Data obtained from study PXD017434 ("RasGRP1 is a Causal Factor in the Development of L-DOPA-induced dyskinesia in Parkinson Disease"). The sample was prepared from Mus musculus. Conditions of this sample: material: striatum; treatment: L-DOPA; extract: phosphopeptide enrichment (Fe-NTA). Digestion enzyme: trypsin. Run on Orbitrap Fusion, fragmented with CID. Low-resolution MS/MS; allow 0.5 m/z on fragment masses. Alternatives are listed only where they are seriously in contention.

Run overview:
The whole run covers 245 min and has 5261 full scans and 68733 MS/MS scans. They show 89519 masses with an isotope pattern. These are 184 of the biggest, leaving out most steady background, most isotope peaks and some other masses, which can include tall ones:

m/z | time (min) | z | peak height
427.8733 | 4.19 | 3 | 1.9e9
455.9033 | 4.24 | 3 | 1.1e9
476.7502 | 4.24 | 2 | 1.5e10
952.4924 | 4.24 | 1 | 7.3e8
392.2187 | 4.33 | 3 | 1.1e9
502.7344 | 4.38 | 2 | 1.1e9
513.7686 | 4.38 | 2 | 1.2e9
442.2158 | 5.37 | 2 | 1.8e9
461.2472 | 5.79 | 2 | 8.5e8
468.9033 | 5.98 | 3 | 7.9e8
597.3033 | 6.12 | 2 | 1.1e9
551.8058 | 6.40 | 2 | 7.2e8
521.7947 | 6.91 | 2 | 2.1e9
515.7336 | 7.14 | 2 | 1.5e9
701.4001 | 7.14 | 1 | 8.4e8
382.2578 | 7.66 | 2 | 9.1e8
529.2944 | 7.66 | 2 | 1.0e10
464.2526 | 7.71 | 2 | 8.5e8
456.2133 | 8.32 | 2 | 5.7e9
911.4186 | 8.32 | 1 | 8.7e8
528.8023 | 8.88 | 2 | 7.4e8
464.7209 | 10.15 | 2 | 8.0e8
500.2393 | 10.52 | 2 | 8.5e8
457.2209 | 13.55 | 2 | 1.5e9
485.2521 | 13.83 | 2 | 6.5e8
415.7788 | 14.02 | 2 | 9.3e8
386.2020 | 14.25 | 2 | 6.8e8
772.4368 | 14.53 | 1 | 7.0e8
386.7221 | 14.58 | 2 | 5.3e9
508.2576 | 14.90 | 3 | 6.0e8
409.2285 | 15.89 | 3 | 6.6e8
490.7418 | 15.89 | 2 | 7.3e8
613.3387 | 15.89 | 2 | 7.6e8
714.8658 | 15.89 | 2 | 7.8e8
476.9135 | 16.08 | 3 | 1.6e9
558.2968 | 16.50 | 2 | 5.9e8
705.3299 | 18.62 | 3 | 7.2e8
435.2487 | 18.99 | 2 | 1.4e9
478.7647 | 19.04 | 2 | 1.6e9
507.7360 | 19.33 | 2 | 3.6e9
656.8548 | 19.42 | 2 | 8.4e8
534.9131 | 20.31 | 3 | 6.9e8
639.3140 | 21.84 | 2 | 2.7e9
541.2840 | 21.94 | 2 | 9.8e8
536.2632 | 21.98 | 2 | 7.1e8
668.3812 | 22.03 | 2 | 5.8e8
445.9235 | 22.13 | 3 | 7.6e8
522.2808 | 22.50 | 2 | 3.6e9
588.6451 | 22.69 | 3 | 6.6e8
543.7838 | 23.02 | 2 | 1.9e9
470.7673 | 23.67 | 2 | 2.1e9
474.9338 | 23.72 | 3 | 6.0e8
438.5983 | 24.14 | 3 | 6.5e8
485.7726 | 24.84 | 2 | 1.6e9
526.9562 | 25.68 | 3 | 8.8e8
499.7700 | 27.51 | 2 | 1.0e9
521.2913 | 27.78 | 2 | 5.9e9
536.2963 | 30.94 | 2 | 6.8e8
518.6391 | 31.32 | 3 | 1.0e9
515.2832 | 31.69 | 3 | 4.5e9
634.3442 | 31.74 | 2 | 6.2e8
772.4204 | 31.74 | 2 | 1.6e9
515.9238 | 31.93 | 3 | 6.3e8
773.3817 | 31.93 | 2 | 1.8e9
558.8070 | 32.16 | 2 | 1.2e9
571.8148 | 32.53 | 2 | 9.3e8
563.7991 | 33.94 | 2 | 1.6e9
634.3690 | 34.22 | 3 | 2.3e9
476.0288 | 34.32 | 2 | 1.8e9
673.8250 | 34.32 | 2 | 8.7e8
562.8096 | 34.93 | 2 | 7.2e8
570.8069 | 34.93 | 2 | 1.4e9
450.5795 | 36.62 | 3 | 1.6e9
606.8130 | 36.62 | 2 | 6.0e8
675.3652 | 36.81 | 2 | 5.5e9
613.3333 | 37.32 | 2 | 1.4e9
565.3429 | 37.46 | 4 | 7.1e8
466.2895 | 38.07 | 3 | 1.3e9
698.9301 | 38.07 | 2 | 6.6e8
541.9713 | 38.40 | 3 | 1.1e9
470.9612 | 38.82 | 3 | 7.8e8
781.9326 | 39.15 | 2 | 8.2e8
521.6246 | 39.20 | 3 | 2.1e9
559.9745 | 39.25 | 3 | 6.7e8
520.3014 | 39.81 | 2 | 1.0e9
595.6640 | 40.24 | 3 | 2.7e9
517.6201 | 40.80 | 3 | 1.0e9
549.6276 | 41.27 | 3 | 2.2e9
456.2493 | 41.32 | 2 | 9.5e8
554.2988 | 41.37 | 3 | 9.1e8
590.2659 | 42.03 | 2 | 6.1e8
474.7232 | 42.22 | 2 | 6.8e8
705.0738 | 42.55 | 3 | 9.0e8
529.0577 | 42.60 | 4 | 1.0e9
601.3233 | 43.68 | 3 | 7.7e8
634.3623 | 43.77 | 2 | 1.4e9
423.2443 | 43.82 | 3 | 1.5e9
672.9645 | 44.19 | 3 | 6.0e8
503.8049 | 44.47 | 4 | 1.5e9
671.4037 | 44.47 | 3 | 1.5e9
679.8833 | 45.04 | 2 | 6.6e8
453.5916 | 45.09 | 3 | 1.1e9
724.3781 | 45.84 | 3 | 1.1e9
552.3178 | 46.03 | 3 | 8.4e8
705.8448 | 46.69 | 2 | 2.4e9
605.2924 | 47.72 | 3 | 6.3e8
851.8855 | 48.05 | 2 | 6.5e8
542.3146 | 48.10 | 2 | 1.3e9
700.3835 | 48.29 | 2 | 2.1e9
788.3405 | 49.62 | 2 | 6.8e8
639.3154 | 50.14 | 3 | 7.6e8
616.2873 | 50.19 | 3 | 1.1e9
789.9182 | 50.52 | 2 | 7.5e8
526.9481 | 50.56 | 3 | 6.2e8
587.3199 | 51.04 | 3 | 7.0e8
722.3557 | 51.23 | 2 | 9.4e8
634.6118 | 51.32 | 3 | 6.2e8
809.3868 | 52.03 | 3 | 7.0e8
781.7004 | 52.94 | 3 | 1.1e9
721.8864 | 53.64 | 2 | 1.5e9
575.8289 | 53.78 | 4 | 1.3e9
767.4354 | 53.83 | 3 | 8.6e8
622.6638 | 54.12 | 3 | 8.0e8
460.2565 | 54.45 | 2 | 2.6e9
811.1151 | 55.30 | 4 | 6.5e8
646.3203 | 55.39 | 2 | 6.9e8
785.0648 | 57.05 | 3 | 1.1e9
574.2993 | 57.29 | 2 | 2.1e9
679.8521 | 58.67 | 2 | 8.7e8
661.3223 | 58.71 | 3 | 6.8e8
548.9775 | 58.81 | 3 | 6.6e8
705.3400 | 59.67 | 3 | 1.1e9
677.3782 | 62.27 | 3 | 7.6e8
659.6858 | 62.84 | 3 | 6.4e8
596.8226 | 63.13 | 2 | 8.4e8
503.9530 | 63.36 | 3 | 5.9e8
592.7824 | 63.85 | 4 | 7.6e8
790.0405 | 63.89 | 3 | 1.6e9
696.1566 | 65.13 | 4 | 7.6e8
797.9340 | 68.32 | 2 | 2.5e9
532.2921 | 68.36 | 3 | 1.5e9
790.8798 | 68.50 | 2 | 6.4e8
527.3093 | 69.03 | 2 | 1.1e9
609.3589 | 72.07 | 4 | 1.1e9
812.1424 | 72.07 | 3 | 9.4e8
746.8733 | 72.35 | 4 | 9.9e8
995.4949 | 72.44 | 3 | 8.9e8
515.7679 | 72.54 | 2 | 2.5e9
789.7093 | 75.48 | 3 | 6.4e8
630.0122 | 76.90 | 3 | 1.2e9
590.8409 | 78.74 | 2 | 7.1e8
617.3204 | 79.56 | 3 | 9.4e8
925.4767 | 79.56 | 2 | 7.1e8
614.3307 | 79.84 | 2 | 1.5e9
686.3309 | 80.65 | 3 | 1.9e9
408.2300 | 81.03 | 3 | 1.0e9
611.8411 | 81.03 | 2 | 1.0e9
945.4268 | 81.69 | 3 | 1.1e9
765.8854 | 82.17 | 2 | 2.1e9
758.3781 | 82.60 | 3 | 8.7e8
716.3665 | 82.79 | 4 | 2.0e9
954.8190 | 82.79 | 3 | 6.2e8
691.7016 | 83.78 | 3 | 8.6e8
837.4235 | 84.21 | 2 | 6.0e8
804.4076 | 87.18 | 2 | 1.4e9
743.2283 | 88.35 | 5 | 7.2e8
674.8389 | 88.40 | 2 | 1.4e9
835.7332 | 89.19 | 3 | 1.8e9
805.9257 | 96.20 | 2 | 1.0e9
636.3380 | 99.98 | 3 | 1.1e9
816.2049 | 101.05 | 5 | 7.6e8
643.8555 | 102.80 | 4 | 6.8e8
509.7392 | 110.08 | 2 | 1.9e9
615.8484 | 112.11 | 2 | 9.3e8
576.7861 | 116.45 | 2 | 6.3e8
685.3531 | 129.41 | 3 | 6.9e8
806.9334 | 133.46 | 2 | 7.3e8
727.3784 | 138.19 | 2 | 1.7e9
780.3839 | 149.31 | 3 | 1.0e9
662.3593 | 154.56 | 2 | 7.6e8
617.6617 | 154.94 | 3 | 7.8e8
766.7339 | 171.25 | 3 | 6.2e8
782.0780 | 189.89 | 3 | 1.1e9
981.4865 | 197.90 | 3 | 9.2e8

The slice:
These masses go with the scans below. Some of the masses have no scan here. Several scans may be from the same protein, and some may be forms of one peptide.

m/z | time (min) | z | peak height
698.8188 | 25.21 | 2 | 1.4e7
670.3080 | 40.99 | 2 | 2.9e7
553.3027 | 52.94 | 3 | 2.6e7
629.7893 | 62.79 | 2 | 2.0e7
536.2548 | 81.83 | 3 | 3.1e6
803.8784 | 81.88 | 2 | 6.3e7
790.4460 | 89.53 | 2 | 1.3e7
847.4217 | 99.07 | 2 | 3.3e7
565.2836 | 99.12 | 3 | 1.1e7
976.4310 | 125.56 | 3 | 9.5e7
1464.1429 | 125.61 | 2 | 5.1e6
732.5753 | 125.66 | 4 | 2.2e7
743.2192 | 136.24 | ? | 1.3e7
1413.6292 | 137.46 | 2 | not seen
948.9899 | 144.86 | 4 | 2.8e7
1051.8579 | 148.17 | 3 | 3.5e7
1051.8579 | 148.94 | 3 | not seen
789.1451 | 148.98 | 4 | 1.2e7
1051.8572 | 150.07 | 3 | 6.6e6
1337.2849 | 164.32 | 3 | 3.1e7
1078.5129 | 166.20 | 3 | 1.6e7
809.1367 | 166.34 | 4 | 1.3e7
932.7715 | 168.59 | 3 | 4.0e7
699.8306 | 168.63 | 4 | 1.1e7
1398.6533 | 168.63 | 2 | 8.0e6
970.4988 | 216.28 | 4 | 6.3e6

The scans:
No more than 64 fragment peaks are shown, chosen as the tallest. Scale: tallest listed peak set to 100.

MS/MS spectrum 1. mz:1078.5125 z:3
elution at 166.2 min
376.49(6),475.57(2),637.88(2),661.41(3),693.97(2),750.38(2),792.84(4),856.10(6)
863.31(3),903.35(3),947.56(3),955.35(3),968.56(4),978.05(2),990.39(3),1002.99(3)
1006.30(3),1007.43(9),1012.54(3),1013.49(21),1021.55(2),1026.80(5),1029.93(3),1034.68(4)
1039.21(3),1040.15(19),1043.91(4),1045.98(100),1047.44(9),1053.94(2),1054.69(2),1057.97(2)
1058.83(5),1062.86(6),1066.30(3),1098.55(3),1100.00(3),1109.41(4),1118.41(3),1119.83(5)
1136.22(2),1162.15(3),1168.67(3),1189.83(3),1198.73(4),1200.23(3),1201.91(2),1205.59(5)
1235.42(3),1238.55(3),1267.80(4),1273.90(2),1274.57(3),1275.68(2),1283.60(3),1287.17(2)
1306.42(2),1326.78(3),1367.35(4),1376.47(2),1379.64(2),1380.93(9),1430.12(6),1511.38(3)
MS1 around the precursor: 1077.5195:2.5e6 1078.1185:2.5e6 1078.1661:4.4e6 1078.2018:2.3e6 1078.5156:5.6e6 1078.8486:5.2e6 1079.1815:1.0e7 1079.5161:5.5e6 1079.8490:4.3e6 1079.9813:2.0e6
Peptide: (tmt)-K(tmt)VAELEEEQS(ph)QGS(ph)SSYSDWVK(tmt) - 65%; or (tmt)-K(tmt)VAELEEEQS(ph)QGSSS(ph)YSDWVK(tmt) - 15%; or (tmt)-K(tmt)VAELEEEQS(ph)QGSS(ph)SYSDWVK(tmt) - 10%
From: Microtubule-associated protein 1A (Map1a, Q9QYR6)
Fragment matches (top candidate): y_1 376.49 | y_3 661.41 | y_19(2+) 1274.57 | b_18(2+) 1287.17 | b_13-H3PO4(2+) 968.56 | b_20-H3PO4(2+) 1380.93 | prec-H3PO4(3+) 1045.98

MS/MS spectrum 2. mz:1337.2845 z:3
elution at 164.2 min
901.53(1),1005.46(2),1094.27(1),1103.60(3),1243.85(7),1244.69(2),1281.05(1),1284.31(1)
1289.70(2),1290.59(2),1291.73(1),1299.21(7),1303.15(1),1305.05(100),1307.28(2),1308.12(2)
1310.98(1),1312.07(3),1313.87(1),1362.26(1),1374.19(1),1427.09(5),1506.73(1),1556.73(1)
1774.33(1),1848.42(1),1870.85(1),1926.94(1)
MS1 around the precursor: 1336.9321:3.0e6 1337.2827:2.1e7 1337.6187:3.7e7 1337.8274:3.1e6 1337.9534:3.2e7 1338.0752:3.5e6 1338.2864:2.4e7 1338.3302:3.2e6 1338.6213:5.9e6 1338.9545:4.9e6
Peptide: (tmt)-AELEEMEEVHPSDEEEEET(ph)K(tmt)AESFYQK(tmt) - 25%; or (tmt)-AELEEMEEVHPS(ph)DEEEEETK(tmt)AESFYQK(tmt) - 25%; or (tmt)-AELEEMEEVHPSDEEEEETK(tmt)AES(ph)FYQK(tmt) - 5%
From: Microtubule-associated protein 1A (Map1a, Q9QYR6), if the peptide is right
Fragment matches (top candidate): y_17-H3PO4(2+) 1243.85 | y_18-H3PO4(2+) 1312.07 | prec-H3PO4(3+) 1305.05

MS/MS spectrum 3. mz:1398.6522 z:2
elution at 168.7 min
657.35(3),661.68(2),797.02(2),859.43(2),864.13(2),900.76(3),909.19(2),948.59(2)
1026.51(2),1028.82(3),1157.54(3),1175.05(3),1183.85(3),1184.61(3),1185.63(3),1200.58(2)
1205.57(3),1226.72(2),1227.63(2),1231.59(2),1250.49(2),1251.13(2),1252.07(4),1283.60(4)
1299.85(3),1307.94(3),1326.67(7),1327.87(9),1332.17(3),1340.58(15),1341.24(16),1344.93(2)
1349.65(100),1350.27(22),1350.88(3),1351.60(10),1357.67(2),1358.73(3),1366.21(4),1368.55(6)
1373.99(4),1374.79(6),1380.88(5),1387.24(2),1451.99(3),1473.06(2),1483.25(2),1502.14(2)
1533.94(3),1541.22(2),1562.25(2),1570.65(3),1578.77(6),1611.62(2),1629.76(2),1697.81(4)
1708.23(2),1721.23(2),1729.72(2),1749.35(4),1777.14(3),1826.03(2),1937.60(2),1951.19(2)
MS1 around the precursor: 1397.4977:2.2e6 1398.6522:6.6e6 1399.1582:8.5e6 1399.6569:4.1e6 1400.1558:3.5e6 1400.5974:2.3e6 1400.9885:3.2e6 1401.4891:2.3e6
Peptide: (tmt)-VAELEEEQS(ph)QGSSSYSDWVK(tmt) - 70%; or (tmt)-VAELEEEQSQGS(ph)SSYSDWVK(tmt) - 15%
From: Microtubule-associated protein 1A (Map1a, Q9QYR6)
Fragment matches (top candidate): y_6 1026.51 | y_8 1200.58 | b_8 1157.54 | y_10-H2O 1326.67 | y_10-NH3 1327.87 | b_9-H3PO4 1226.72 | b_12-H2O 1578.77 | prec-H3PO4(2+) 1349.65 | b_9-H3PO4 13C 1227.63

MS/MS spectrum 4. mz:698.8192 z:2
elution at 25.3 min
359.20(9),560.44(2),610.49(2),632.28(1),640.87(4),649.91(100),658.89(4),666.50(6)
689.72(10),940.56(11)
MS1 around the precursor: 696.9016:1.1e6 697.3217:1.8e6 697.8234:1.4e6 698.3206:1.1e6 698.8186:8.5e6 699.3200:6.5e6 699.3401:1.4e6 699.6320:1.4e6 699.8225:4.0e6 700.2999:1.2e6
Peptide: (tmt)-GSGEEPAT(ph)PSR - 85%
From: Ran GTPase-activating protein 1 (Rangap1, P46061)
Fragment matches: y_3 359.20 | b_4 560.44 | y_6-H3PO4 610.49 | b_8-H3PO4 940.56 | prec-H3PO4(2+) 649.91

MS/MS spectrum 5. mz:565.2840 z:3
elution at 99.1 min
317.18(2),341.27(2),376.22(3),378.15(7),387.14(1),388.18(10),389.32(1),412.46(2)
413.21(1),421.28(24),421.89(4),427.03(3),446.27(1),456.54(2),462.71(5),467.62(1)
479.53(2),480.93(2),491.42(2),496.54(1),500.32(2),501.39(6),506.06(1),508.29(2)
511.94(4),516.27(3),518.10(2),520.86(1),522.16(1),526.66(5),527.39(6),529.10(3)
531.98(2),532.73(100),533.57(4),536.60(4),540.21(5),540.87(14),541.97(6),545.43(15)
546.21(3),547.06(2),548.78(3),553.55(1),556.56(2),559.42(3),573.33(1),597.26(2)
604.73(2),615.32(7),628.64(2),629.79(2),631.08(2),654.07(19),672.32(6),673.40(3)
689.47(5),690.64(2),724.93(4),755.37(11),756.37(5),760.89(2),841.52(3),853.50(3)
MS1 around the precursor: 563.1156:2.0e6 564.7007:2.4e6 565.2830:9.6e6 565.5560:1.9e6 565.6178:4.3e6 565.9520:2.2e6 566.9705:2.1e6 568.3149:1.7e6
Peptide: (tmt)-EAELT(ph)PENIAAAR - 99%
From: Microtubule-associated protein 1A (Map1a, Q9QYR6)
Fragment matches: y_4 388.18 | y_5 501.39 | y_6 615.32 | y_8 841.52 | y_8(2+) 421.28 | y_9(2+) 511.94 | b_4 672.32 | b_5 853.50 | b_9(2+) 654.07 | b_5-H3PO4 755.37 | b_7-H3PO4(2+) 491.42 | prec-H3PO4(3+) 532.73 | y_4 13C 389.32 | b_4 13C 673.40 | b_5-H3PO4 13C 756.37

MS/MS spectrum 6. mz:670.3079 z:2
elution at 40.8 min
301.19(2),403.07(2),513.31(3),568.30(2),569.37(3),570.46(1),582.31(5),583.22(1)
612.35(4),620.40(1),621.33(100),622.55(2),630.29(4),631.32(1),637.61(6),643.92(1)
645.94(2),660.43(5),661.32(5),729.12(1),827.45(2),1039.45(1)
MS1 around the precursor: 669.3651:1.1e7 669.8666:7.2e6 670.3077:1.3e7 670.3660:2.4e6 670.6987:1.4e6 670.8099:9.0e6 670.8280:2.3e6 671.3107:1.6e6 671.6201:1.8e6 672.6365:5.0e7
Peptide: (tmt)-APDS(ph)GAEVER - 90%
From: Microtubule-associated protein 1A (Map1a, Q9QYR6)
Fragment matches: y_6 660.43 | b_1 301.19 | b_3 513.31 | b_4-H3PO4 582.31 | prec-H3PO4(2+) 621.33 | b_4-H3PO4 13C 583.22

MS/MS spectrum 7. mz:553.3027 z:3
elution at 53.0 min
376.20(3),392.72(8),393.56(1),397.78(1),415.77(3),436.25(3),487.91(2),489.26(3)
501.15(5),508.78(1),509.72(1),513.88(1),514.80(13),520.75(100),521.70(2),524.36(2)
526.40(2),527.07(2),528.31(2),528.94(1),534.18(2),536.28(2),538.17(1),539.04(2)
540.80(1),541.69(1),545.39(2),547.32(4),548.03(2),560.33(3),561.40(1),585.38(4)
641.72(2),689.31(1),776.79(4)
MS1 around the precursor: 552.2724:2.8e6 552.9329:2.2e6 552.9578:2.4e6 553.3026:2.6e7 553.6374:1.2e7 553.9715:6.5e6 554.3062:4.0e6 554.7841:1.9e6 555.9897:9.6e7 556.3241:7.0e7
Peptide: (tmt)-VRT(ph)ESSEALK(tmt) - 55%; or (tmt)-VRTES(ph)SEALK(tmt) - 40%
From: Microtubule-associated protein 1A (Map1a, Q9QYR6)
Fragment matches (top candidate): y_1 376.20 | y_2 489.26 | y_3 560.33 | b_8(2+) 585.38 | b_9(2+) 641.72 | b_5-H3PO4(2+) 392.72 | b_6-H3PO4(2+) 436.25 | prec-H3PO4(3+) 520.75

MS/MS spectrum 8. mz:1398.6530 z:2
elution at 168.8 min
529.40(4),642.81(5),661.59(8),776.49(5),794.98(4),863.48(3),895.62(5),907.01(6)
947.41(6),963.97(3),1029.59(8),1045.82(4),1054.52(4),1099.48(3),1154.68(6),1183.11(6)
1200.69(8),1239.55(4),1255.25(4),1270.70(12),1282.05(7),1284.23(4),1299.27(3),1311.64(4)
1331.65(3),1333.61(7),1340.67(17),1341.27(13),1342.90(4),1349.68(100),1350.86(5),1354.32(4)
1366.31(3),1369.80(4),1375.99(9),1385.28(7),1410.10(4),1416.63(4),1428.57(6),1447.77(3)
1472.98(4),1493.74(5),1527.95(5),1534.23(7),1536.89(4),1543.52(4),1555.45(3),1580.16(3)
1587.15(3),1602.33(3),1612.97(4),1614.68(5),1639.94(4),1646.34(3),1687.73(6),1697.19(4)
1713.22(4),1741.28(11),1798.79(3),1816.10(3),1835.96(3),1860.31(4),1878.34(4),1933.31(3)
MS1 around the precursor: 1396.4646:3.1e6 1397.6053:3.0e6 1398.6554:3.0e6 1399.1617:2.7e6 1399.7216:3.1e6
Peptide: (tmt)-VAELEEEQS(ph)QGSSSYSDWVK(tmt) - 65%; or (tmt)-VAELEEEQSQGS(ph)SSYSDWVK(tmt) - 25%
From: Microtubule-associated protein 1A (Map1a, Q9QYR6)
Fragment matches (top candidate): y_3 661.59 | y_4 776.49 | y_5 863.48 | y_8 1200.69 | y_12 1639.94 | b_3 529.40 | b_7 1029.59 | y_9-NH3 1270.70 | y_14-H3PO4 1798.79 | b_15-H3PO4 1835.96 | prec-H3PO4(2+) 1349.68

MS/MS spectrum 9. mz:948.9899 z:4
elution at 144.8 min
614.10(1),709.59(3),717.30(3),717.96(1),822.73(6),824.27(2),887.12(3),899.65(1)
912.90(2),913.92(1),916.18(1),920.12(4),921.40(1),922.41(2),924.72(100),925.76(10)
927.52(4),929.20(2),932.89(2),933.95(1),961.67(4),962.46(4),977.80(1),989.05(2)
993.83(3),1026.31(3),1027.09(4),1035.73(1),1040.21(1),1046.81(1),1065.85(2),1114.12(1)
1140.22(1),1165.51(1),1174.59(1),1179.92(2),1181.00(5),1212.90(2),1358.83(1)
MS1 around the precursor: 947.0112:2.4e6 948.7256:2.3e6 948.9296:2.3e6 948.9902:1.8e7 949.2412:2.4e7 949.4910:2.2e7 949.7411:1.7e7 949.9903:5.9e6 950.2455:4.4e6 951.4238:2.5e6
Peptide: (tmt)-EAELTPENIAAAREES(ph)EPEVK(tmt)EDVIEK(tmt) - 70%; or (tmt)-EAELT(ph)PENIAAAREESEPEVK(tmt)EDVIEK(tmt) - 20%
From: Microtubule-associated protein 1A (Map1a, Q9QYR6)
Fragment matches (top candidate): y_4 717.30 | y_6 961.67 | y_8(2+) 709.59 | y_10(2+) 822.73 | y_11(2+) 887.12 | b_15(2+) 927.52 | b_16-H3PO4(2+) 962.46 | b_23-H3PO4(3+) 993.83 | prec-H3PO4(4+) 924.72

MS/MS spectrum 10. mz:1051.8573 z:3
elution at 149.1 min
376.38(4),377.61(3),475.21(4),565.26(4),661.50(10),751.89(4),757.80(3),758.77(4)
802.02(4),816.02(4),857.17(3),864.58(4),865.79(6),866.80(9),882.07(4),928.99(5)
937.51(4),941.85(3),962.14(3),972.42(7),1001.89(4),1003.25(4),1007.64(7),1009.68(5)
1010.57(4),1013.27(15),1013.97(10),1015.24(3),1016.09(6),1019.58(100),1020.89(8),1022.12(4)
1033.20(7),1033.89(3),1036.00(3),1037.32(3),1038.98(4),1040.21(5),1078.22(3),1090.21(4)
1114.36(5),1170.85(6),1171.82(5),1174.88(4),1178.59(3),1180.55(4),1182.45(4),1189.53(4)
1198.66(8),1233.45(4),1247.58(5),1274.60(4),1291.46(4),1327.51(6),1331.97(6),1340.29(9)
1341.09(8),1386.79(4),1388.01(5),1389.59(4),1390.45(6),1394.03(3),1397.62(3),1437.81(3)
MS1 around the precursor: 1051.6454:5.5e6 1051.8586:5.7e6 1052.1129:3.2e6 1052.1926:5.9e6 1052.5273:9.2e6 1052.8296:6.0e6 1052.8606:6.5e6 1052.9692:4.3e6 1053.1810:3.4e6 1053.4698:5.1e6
Peptide: (tmt)-K(tmt)VAELEEEQSQGSS(ph)SYSDWVK(tmt) - 40%; or (tmt)-K(tmt)VAELEEEQSQGSSS(ph)YSDWVK(tmt) - 25%; or (tmt)-K(tmt)VAELEEEQSQGSSSYS(ph)DWVK(tmt) - 20%; or (tmt)-K(tmt)VAELEEEQSQGS(ph)SSYSDWVK(tmt) - 10%
From: Microtubule-associated protein 1A (Map1a, Q9QYR6)
Fragment matches (top candidate): y_1 376.38 | y_2 475.21 | y_3 661.50 | y_15(2+) 1013.27 | b_8 1386.79 | b_13(2+) 937.51 | b_17(2+) 1189.53 | b_19(2+) 1340.29 | b_19-H3PO4(2+) 1291.46 | prec-H3PO4(3+) 1019.58

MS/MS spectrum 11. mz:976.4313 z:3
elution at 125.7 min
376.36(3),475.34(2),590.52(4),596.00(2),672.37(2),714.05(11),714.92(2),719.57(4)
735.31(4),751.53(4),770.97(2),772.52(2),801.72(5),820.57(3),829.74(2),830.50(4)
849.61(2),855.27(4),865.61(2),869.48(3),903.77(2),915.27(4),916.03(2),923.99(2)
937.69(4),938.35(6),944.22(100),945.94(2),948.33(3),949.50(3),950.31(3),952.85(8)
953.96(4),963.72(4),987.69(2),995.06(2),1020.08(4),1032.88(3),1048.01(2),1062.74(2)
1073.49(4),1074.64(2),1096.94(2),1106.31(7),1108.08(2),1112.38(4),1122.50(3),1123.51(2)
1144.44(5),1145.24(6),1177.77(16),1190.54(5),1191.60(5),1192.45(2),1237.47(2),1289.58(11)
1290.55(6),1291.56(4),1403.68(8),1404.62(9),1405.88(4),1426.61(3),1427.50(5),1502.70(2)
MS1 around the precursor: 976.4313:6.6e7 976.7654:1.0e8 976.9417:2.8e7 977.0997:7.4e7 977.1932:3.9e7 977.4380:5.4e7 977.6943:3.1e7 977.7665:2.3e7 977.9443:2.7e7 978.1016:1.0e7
Peptide: (tmt)-AELEEMEEVHPS(ph)DEEEEETK(tmt) - 99%
From: Microtubule-associated protein 1A (Map1a, Q9QYR6)
Fragment matches: y_1 376.36 | y_4 735.31 | y_7 1122.50 | y_8 1237.47 | y_9 1404.62 | y_10(2+) 751.53 | y_12(2+) 869.48 | b_4 672.37 | b_8 1190.54 | b_9 1289.58 | b_10 1426.61 | b_10(2+) 714.05 | b_16(2+) 1096.94 | y_10-H3PO4 1403.68 | y_11-H3PO4(2+) 770.97 | y_14-H3PO4(2+) 949.50 | b_17-H3PO4(2+) 1112.38 | prec-H3PO4(3+) 944.22 | y_7 13C 1123.51 | b_9 13C 1290.55

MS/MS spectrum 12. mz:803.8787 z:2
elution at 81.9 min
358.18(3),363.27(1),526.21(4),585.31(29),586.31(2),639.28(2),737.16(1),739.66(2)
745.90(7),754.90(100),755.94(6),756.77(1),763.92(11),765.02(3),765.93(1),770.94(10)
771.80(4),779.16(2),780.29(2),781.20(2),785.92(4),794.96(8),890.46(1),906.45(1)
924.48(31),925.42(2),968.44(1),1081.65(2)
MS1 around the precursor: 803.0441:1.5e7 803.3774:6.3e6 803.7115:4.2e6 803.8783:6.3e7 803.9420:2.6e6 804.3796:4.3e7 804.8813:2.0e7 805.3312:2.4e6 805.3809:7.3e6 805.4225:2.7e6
Peptide: (tmt)-QTGS(ph)PGMIYSTR - 95%; or (tmt)-QT(ph)GSPGMIYSTR - 5%
From: Voltage-gated potassium channel subunit beta-2 (Kcnab2, P62482)
Fragment matches (top candidate): y_4 526.21 | y_5 639.28 | y_8 924.48 | b_1 358.18 | b_7 968.44 | y_8-H2O 906.45 | b_4-H3PO4 585.31 | prec-H3PO4(2+) 754.90 | prec-H2O(2+) 794.96 | b_4-H3PO4 13C 586.31 | y_8 13C 925.42

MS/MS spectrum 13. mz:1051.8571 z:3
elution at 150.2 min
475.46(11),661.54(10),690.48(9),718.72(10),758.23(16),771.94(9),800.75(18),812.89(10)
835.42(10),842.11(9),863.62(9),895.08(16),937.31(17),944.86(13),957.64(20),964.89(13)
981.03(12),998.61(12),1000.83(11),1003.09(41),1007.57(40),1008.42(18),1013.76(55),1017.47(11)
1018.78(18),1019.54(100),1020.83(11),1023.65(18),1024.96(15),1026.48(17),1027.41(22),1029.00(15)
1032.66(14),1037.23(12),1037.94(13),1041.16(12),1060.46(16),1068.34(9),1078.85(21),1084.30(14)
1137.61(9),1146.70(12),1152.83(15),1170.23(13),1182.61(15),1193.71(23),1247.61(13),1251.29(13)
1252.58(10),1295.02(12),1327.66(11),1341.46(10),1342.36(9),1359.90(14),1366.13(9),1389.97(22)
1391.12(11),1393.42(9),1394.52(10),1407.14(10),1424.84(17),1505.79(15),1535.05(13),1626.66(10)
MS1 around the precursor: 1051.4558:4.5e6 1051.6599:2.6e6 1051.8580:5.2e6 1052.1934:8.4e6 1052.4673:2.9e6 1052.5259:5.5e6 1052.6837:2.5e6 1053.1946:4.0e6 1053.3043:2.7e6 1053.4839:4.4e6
Peptide: (tmt)-K(tmt)VAELEEEQSQGSSS(ph)YSDWVK(tmt) - 65%; or (tmt)-K(tmt)VAELEEEQSQGSS(ph)SYSDWVK(tmt) - 15%; or (tmt)-K(tmt)VAELEEEQSQGSSSYS(ph)DWVK(tmt) - 10%
From: Microtubule-associated protein 1A (Map1a, Q9QYR6)
Fragment matches (top candidate): y_2 475.46 | y_3 661.54 | y_5 863.62 | y_6 1026.48 | y_7 1193.71 | y_10 1424.84 | y_15(2+) 1013.76 | b_9(2+) 758.23 | b_14(2+) 981.03 | b_20(2+) 1389.97 | y_8-H3PO4 1182.61 | prec-H3PO4(3+) 1019.54

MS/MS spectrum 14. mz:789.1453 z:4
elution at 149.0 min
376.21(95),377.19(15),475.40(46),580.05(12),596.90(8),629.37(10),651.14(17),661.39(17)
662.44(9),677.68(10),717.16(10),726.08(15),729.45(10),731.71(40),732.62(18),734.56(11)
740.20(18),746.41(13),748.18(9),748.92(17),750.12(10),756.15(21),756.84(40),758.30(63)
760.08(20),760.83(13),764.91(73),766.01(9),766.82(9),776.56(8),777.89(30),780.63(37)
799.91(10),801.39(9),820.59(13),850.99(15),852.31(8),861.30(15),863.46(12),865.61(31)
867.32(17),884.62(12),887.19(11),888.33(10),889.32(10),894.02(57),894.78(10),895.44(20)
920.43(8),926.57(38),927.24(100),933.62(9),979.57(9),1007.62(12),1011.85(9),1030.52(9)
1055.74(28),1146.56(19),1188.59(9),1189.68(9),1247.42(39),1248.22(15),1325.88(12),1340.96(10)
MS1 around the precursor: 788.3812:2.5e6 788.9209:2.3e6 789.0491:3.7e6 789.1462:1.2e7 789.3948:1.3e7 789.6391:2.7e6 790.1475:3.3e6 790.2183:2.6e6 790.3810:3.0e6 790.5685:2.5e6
Peptide: (tmt)-K(tmt)VAELEEEQSQGSSS(ph)YSDWVK(tmt) - 35%; or (tmt)-K(tmt)VAELEEEQSQGSS(ph)SYSDWVK(tmt) - 30%; or (tmt)-K(tmt)VAELEEEQSQGSSSY(ph)SDWVK(tmt) - 15%; or (tmt)-K(tmt)VAELEEEQSQGS(ph)SSYSDWVK(tmt) - 15%
From: Microtubule-associated protein 1A (Map1a, Q9QYR6)
Fragment matches (top candidate): y_1 376.21 | y_2 475.40 | y_3 661.39 | y_4 776.56 | y_5 863.46 | y_12(2+) 820.59 | y_13(2+) 884.62 | b_7(2+) 629.37 | b_10(2+) 801.39 | b_11(2+) 865.61 | b_12(2+) 894.02 | b_18(2+) 1247.42 | b_20-H3PO4(2+) 1340.96 | a_3 729.45 | prec-H3PO4(4+) 764.91 | y_1 13C 377.19 | y_3 13C 662.44

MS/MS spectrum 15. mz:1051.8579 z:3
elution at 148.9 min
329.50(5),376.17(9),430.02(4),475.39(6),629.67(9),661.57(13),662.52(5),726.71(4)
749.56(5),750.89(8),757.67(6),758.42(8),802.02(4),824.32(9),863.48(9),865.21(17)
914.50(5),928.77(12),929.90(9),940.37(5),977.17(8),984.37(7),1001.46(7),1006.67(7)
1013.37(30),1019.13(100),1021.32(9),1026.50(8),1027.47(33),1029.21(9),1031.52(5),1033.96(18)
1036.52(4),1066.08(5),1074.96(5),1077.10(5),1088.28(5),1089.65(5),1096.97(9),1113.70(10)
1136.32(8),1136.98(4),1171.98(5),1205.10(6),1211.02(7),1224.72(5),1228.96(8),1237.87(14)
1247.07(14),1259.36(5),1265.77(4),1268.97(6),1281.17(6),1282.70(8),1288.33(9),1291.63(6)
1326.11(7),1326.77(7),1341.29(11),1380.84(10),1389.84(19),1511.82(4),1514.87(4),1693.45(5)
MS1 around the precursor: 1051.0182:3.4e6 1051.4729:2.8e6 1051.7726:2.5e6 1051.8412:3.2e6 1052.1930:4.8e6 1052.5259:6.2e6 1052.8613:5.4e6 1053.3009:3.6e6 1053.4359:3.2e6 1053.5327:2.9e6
Peptide: (tmt)-K(tmt)VAELEEEQSQGS(ph)SSYSDWVK(tmt) - 50%; or (tmt)-K(tmt)VAELEEEQSQGSS(ph)SYSDWVK(tmt) - 35%; or (tmt)-K(tmt)VAELEEEQSQGSSS(ph)YSDWVK(tmt) - 5%; or (tmt)-K(tmt)VAELEEEQS(ph)QGSSSYSDWVK(tmt) - 5%
From: Microtubule-associated protein 1A (Map1a, Q9QYR6)
Fragment matches (top candidate): y_1 376.17 | y_2 475.39 | y_3 661.57 | y_5 863.48 | y_6 1026.50 | y_7 1113.70 | y_15(2+) 1013.37 | b_3 757.67 | b_7(2+) 629.67 | b_9 1514.87 | b_14(2+) 1021.32 | b_18(2+) 1247.07 | b_20(2+) 1389.84 | y_10-H3PO4 1326.77 | y_16-H3PO4(2+) 1029.21 | b_13-H3PO4(2+) 928.77 | b_16-H3PO4(2+) 1096.97 | b_20-H2O(2+) 1380.84 | prec-H3PO4(3+) 1019.13 | y_3 13C 662.52

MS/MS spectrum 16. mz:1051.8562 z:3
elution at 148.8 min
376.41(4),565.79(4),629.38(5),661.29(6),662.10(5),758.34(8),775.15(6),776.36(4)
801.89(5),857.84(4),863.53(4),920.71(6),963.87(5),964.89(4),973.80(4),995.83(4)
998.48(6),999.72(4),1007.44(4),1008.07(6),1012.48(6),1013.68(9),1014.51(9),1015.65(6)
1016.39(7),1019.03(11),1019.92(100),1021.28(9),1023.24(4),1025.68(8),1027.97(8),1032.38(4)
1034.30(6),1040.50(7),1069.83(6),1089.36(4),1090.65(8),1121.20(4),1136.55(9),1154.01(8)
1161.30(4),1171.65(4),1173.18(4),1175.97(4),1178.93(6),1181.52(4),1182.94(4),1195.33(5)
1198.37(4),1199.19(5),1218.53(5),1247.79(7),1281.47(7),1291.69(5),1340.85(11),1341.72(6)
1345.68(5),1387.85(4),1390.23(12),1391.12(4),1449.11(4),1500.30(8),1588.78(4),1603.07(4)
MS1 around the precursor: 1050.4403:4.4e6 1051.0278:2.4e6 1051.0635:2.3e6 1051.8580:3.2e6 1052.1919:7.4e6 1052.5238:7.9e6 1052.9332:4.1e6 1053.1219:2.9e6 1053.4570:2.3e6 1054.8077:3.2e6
Peptide: (tmt)-K(tmt)VAELEEEQSQGSS(ph)SYSDWVK(tmt) - 35%; or (tmt)-K(tmt)VAELEEEQSQGSSS(ph)YSDWVK(tmt) - 30%; or (tmt)-K(tmt)VAELEEEQSQGS(ph)SSYSDWVK(tmt) - 20%; or (tmt)-K(tmt)VAELEEEQS(ph)QGSSSYSDWVK(tmt) - 5%
From: Microtubule-associated protein 1A (Map1a, Q9QYR6)
Fragment matches (top candidate): y_1 376.41 | y_3 661.29 | y_5 863.53 | y_15(2+) 1013.68 | y_18(2+) 1199.19 | b_7(2+) 629.38 | b_14(2+) 1021.28 | b_18-H3PO4(2+) 1198.37 | b_20-H3PO4(2+) 1340.85

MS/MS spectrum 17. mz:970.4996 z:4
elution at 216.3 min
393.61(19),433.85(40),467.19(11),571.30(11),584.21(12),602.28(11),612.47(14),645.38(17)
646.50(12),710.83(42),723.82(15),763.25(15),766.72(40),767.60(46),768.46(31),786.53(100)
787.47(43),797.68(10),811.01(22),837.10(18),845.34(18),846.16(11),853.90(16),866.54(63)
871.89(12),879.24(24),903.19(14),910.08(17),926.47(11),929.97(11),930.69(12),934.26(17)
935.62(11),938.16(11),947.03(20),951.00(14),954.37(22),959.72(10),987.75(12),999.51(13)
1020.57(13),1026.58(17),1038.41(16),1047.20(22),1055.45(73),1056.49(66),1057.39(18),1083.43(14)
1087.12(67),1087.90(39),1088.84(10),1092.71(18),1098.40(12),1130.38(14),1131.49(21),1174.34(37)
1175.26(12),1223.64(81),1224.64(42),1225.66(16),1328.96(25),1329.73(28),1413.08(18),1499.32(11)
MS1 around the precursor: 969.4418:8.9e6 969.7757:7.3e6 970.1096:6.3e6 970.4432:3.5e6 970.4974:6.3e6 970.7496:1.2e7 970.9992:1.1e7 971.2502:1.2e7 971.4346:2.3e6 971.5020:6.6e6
Peptide: (tmt)-ILDPNSGEPAPVLSSPT(ph)PTDLSTFLSFPSPEK(tmt) - 25%; or (tmt)-ILDPNSGEPAPVLSSPTPTDLS(ph)TFLSFPSPEK(tmt) - 20%; or (tmt)-ILDPNSGEPAPVLSSPTPT(ph)DLSTFLSFPSPEK(tmt) - 10%; or (tmt)-ILDPNSGEPAPVLSSPTPTDLST(ph)FLSFPSPEK(tmt) - 10%
From: Ran GTPase-activating protein 1 (Rangap1, P46061), if the peptide is right
Fragment matches (top candidate): y_3 602.28 | y_5 786.53 | y_7 1020.57 | y_17(2+) 1087.12 | y_19(2+) 1174.34 | y_22(2+) 1328.96 | y_24(2+) 1413.08 | b_3 571.30 | b_7 926.47 | b_8 1055.45 | b_10 1223.64 | y_5 13C 787.47 | b_10 13C 1224.64

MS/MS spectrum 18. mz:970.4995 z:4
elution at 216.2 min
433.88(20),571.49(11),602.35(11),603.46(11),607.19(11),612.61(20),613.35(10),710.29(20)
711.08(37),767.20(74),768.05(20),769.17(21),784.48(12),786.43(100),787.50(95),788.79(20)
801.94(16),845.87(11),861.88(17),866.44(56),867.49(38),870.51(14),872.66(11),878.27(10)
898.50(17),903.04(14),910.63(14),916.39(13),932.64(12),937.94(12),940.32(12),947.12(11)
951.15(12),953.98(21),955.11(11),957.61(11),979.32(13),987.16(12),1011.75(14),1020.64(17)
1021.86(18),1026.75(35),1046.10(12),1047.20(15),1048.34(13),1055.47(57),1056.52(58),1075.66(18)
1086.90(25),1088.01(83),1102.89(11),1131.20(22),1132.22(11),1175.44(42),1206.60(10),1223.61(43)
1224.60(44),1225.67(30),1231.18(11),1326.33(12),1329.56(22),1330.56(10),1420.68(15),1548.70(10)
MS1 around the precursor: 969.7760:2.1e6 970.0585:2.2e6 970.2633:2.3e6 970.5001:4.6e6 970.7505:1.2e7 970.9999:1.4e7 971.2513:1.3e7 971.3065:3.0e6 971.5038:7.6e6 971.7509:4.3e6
Peptide: (tmt)-ILDPNSGEPAPVLSS(ph)PTPTDLSTFLSFPSPEK(tmt) - 25%; or (tmt)-ILDPNSGEPAPVLSSPTPTDLSTFLSFPS(ph)PEK(tmt) - 25%; or (tmt)-ILDPNSGEPAPVLSSPT(ph)PTDLSTFLSFPSPEK(tmt) - 15%; or (tmt)-ILDPNSGEPAPVLSSPTPTDLS(ph)TFLSFPSPEK(tmt) - 10%
From: Ran GTPase-activating protein 1 (Rangap1, P46061), if the peptide is right
Fragment matches (top candidate): y_3 602.35 | y_5 786.43 | y_7 1020.64 | y_17(2+) 1047.20 | b_3 571.49 | b_8 1055.47 | b_10 1223.61 | b_13(2+) 767.20 | a_7 898.50

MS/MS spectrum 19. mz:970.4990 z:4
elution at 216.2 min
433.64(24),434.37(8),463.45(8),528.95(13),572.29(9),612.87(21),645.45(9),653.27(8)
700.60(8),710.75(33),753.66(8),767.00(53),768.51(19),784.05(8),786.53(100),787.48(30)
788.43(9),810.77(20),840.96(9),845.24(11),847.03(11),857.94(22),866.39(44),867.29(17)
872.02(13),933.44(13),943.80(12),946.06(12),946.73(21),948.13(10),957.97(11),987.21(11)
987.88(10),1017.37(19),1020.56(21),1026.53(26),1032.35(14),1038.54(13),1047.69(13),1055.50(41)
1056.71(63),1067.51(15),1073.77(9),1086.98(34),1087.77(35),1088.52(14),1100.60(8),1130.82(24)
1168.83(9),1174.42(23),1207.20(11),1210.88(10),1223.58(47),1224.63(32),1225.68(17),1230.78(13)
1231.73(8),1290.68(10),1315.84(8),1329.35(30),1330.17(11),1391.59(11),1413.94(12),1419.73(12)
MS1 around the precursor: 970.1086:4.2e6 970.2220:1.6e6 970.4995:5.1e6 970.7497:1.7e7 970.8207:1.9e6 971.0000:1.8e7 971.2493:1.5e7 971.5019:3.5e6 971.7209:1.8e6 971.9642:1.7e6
Peptide: (tmt)-ILDPNSGEPAPVLSS(ph)PTPTDLSTFLSFPSPEK(tmt) - 35%; or (tmt)-ILDPNSGEPAPVLSSPT(ph)PTDLSTFLSFPSPEK(tmt) - 30%; or (tmt)-ILDPNSGEPAPVLSSPTPTDLSTFLSFPS(ph)PEK(tmt) - 5%; or (tmt)-ILDPNSGEPAPVLSSPTPT(ph)DLSTFLSFPSPEK(tmt) - 5%
From: Ran GTPase-activating protein 1 (Rangap1, P46061), if the peptide is right
Fragment matches (top candidate): y_5 786.53 | y_6 933.44 | y_7 1020.56 | y_15(2+) 948.13 | y_18(2+) 1130.82 | y_19(2+) 1174.42 | y_20(2+) 1230.78 | b_8 1055.50 | b_10 1223.58 | b_12 1419.73 | y_5-H2O 768.51 | b_20-H3PO4(2+) 1100.60 | prec-H3PO4(4+) 946.06 | y_5 13C 787.48 | b_10 13C 1224.63

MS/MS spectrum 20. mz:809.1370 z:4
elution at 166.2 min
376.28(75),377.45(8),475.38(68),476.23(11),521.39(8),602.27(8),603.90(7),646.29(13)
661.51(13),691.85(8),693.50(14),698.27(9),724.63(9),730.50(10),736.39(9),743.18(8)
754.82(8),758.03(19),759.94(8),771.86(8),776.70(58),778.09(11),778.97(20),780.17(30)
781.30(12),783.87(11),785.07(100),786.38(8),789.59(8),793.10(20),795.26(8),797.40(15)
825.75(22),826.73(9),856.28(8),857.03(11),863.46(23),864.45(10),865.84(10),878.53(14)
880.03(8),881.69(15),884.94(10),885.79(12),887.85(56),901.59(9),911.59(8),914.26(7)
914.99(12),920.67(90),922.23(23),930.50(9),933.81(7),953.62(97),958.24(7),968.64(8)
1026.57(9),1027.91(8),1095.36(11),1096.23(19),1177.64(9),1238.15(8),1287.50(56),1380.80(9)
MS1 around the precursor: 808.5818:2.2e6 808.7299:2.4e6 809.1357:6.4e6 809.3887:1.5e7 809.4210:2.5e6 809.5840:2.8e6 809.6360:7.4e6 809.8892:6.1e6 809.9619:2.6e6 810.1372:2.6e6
Peptide: (tmt)-K(tmt)VAELEEEQS(ph)QGSSS(ph)YSDWVK(tmt) - 30%; or (tmt)-K(tmt)VAELEEEQS(ph)QGS(ph)SSYSDWVK(tmt) - 25%; or (tmt)-K(tmt)VAELEEEQS(ph)QGSS(ph)SYSDWVK(tmt) - 25%
From: Microtubule-associated protein 1A (Map1a, Q9QYR6)
Fragment matches (top candidate): y_1 376.28 | y_2 475.38 | y_3 661.51 | y_5 863.46 | y_6 1026.57 | b_9(2+) 758.03 | b_18(2+) 1287.50 | b_11-H3PO4(2+) 856.28 | b_12-H3PO4(2+) 884.94 | b_13-H2O(2+) 968.64 | b_18-H3PO4(2+) 1238.15 | y_4 or y_11(2+) 776.70 | prec-H3PO4(4+) 785.07 | y_1 13C 377.45 | y_2 13C 476.23 | y_5 13C 864.45

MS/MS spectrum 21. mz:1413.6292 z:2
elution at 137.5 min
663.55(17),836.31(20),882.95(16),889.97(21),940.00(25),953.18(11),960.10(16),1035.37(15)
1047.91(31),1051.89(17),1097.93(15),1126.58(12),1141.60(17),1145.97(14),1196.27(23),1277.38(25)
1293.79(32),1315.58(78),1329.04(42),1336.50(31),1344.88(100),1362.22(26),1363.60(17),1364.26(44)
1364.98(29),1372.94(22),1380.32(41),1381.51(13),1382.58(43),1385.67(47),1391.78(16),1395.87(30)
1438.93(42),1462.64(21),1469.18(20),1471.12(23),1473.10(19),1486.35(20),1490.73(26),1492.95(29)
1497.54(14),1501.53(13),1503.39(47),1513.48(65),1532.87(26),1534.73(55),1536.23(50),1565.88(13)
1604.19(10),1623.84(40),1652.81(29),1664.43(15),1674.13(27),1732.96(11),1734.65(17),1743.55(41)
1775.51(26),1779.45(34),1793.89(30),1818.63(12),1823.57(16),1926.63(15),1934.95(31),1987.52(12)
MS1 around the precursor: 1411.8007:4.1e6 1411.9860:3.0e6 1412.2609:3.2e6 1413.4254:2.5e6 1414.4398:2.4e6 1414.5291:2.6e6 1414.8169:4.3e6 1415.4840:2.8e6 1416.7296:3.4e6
Peptide: unknown

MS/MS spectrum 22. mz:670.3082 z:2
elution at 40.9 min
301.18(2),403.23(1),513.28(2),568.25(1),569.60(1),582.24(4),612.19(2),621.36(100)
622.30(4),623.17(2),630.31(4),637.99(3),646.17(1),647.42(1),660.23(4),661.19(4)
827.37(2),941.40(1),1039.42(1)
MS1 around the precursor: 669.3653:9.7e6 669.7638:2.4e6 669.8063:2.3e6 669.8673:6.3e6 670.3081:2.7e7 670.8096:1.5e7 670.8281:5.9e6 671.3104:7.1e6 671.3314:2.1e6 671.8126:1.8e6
Same precursor as scan 6 and at about the same time. Shared peaks include scan 6's b_1, b_3 and y_6.
Peptide: (tmt)-APDS(ph)GAEVER - 90%
From: Microtubule-associated protein 1A (Map1a, Q9QYR6)
Fragment matches: y_3 403.23 | y_6 660.23 | b_1 301.18 | b_3 513.28 | y_9-H3PO4 941.40 | b_4-H3PO4 582.24 | prec-H3PO4(2+) 621.36 | prec-H2O(2+) 661.19

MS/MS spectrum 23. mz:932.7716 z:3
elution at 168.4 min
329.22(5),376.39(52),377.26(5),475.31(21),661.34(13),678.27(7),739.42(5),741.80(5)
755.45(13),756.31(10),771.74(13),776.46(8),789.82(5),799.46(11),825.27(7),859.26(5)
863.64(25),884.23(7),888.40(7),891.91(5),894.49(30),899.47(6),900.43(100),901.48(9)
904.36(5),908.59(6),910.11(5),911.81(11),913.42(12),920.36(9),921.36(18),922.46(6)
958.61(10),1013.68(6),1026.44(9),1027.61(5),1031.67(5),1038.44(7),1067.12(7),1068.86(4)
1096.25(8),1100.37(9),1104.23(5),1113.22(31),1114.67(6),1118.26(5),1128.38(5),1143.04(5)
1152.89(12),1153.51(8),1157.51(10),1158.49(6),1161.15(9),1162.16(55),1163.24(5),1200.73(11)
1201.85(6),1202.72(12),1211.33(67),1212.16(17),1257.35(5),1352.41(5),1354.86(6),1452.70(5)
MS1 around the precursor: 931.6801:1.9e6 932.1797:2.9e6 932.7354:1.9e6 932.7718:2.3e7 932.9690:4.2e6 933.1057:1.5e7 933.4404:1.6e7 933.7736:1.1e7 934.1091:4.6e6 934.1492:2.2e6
Peptide: (tmt)-VAELEEEQS(ph)QGSSSYSDWVK(tmt) - 85%; or (tmt)-VAELEEEQSQGS(ph)SSYSDWVK(tmt) - 10%
From: Microtubule-associated protein 1A (Map1a, Q9QYR6)
Fragment matches (top candidate): y_1 376.39 | y_2 475.31 | y_3 661.34 | y_4 776.46 | y_5 863.64 | y_6 1026.44 | y_8 1200.73 | y_15(2+) 1013.68 | b_1 329.22 | b_8 1157.51 | b_10 1452.70 | b_11(2+) 755.45 | b_19(2+) 1211.33 | b_12-H2O(2+) 789.82 | b_15-H2O(2+) 958.61 | b_18-H2O(2+) or b_18-NH3(2+) 1152.89 | y_1 13C 377.26 | y_6 13C 1027.61 | b_8 13C 1158.49 | y_8 13C 1201.85

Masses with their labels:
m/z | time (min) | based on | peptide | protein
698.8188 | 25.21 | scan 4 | (tmt)-GSGEEPAT(ph)PSR | Rangap1
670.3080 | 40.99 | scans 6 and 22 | (tmt)-APDS(ph)GAEVER | Map1a
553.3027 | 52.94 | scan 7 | (tmt)-VRT(ph)ESSEALK(tmt) (site uncertain) | Map1a
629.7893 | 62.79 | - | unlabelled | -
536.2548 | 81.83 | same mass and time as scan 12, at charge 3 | (tmt)-QTGS(ph)PGMIYSTR (site uncertain) | Kcnab2
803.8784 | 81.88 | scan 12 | (tmt)-QTGS(ph)PGMIYSTR (site uncertain) | Kcnab2
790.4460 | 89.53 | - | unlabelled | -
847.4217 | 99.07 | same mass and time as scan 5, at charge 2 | (tmt)-EAELT(ph)PENIAAAR | Map1a
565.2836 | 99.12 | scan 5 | (tmt)-EAELT(ph)PENIAAAR | Map1a
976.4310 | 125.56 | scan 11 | (tmt)-AELEEMEEVHPS(ph)DEEEEETK(tmt) | Map1a
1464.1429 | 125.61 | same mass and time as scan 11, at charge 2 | (tmt)-AELEEMEEVHPS(ph)DEEEEETK(tmt) | Map1a
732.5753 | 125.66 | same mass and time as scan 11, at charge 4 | (tmt)-AELEEMEEVHPS(ph)DEEEEETK(tmt) | Map1a
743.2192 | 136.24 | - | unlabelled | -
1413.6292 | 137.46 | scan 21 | unlabelled | -
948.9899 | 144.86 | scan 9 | (tmt)-EAELTPENIAAAREES(ph)EPEVK(tmt)EDVIEK(tmt) (site uncertain) | Map1a
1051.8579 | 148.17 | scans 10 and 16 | (tmt)-K(tmt)VAELEEEQSQGSS(ph)SYSDWVK(tmt) (site uncertain) | Map1a
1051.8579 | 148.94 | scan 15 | (tmt)-K(tmt)VAELEEEQSQGS(ph)SSYSDWVK(tmt) (site uncertain) | Map1a
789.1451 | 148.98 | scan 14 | (tmt)-K(tmt)VAELEEEQSQGSSS(ph)YSDWVK(tmt) (site uncertain) | Map1a
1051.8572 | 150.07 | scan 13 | (tmt)-K(tmt)VAELEEEQSQGSSS(ph)YSDWVK(tmt) (site uncertain) | Map1a
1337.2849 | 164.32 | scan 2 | (tmt)-AELEEMEEVHPSDEEEEET(ph)K(tmt)AESFYQK(tmt) (only a guess) | Map1a, if the peptide is right
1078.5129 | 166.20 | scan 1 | (tmt)-K(tmt)VAELEEEQS(ph)QGS(ph)SSYSDWVK(tmt) (site uncertain) | Map1a
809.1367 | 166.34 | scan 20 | (tmt)-K(tmt)VAELEEEQS(ph)QGSSS(ph)YSDWVK(tmt) (site uncertain) | Map1a
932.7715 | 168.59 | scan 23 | (tmt)-VAELEEEQS(ph)QGSSSYSDWVK(tmt) (site uncertain) | Map1a
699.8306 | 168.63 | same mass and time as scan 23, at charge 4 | (tmt)-VAELEEEQS(ph)QGSSSYSDWVK(tmt) (site uncertain) | Map1a
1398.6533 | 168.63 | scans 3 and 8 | (tmt)-VAELEEEQS(ph)QGSSSYSDWVK(tmt) (site uncertain) | Map1a
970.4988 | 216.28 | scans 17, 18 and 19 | (tmt)-ILDPNSGEPAPVLSS(ph)PTPTDLSTFLSFPSPEK(tmt) (only a guess) | Rangap1, if the peptide is right

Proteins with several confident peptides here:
- Scans 1, 3, 5, 6, 7, 8, 9, 10, 11, 13, 14, 15, 16, 20, 22 and 23: 7 peptides of Microtubule-associated protein 1A (Map1a, Q9QYR6). These scans cover residues 105-125, 380-389, 608-617 and 629-675 of its 2776 residues. Scan 2 may belong here too.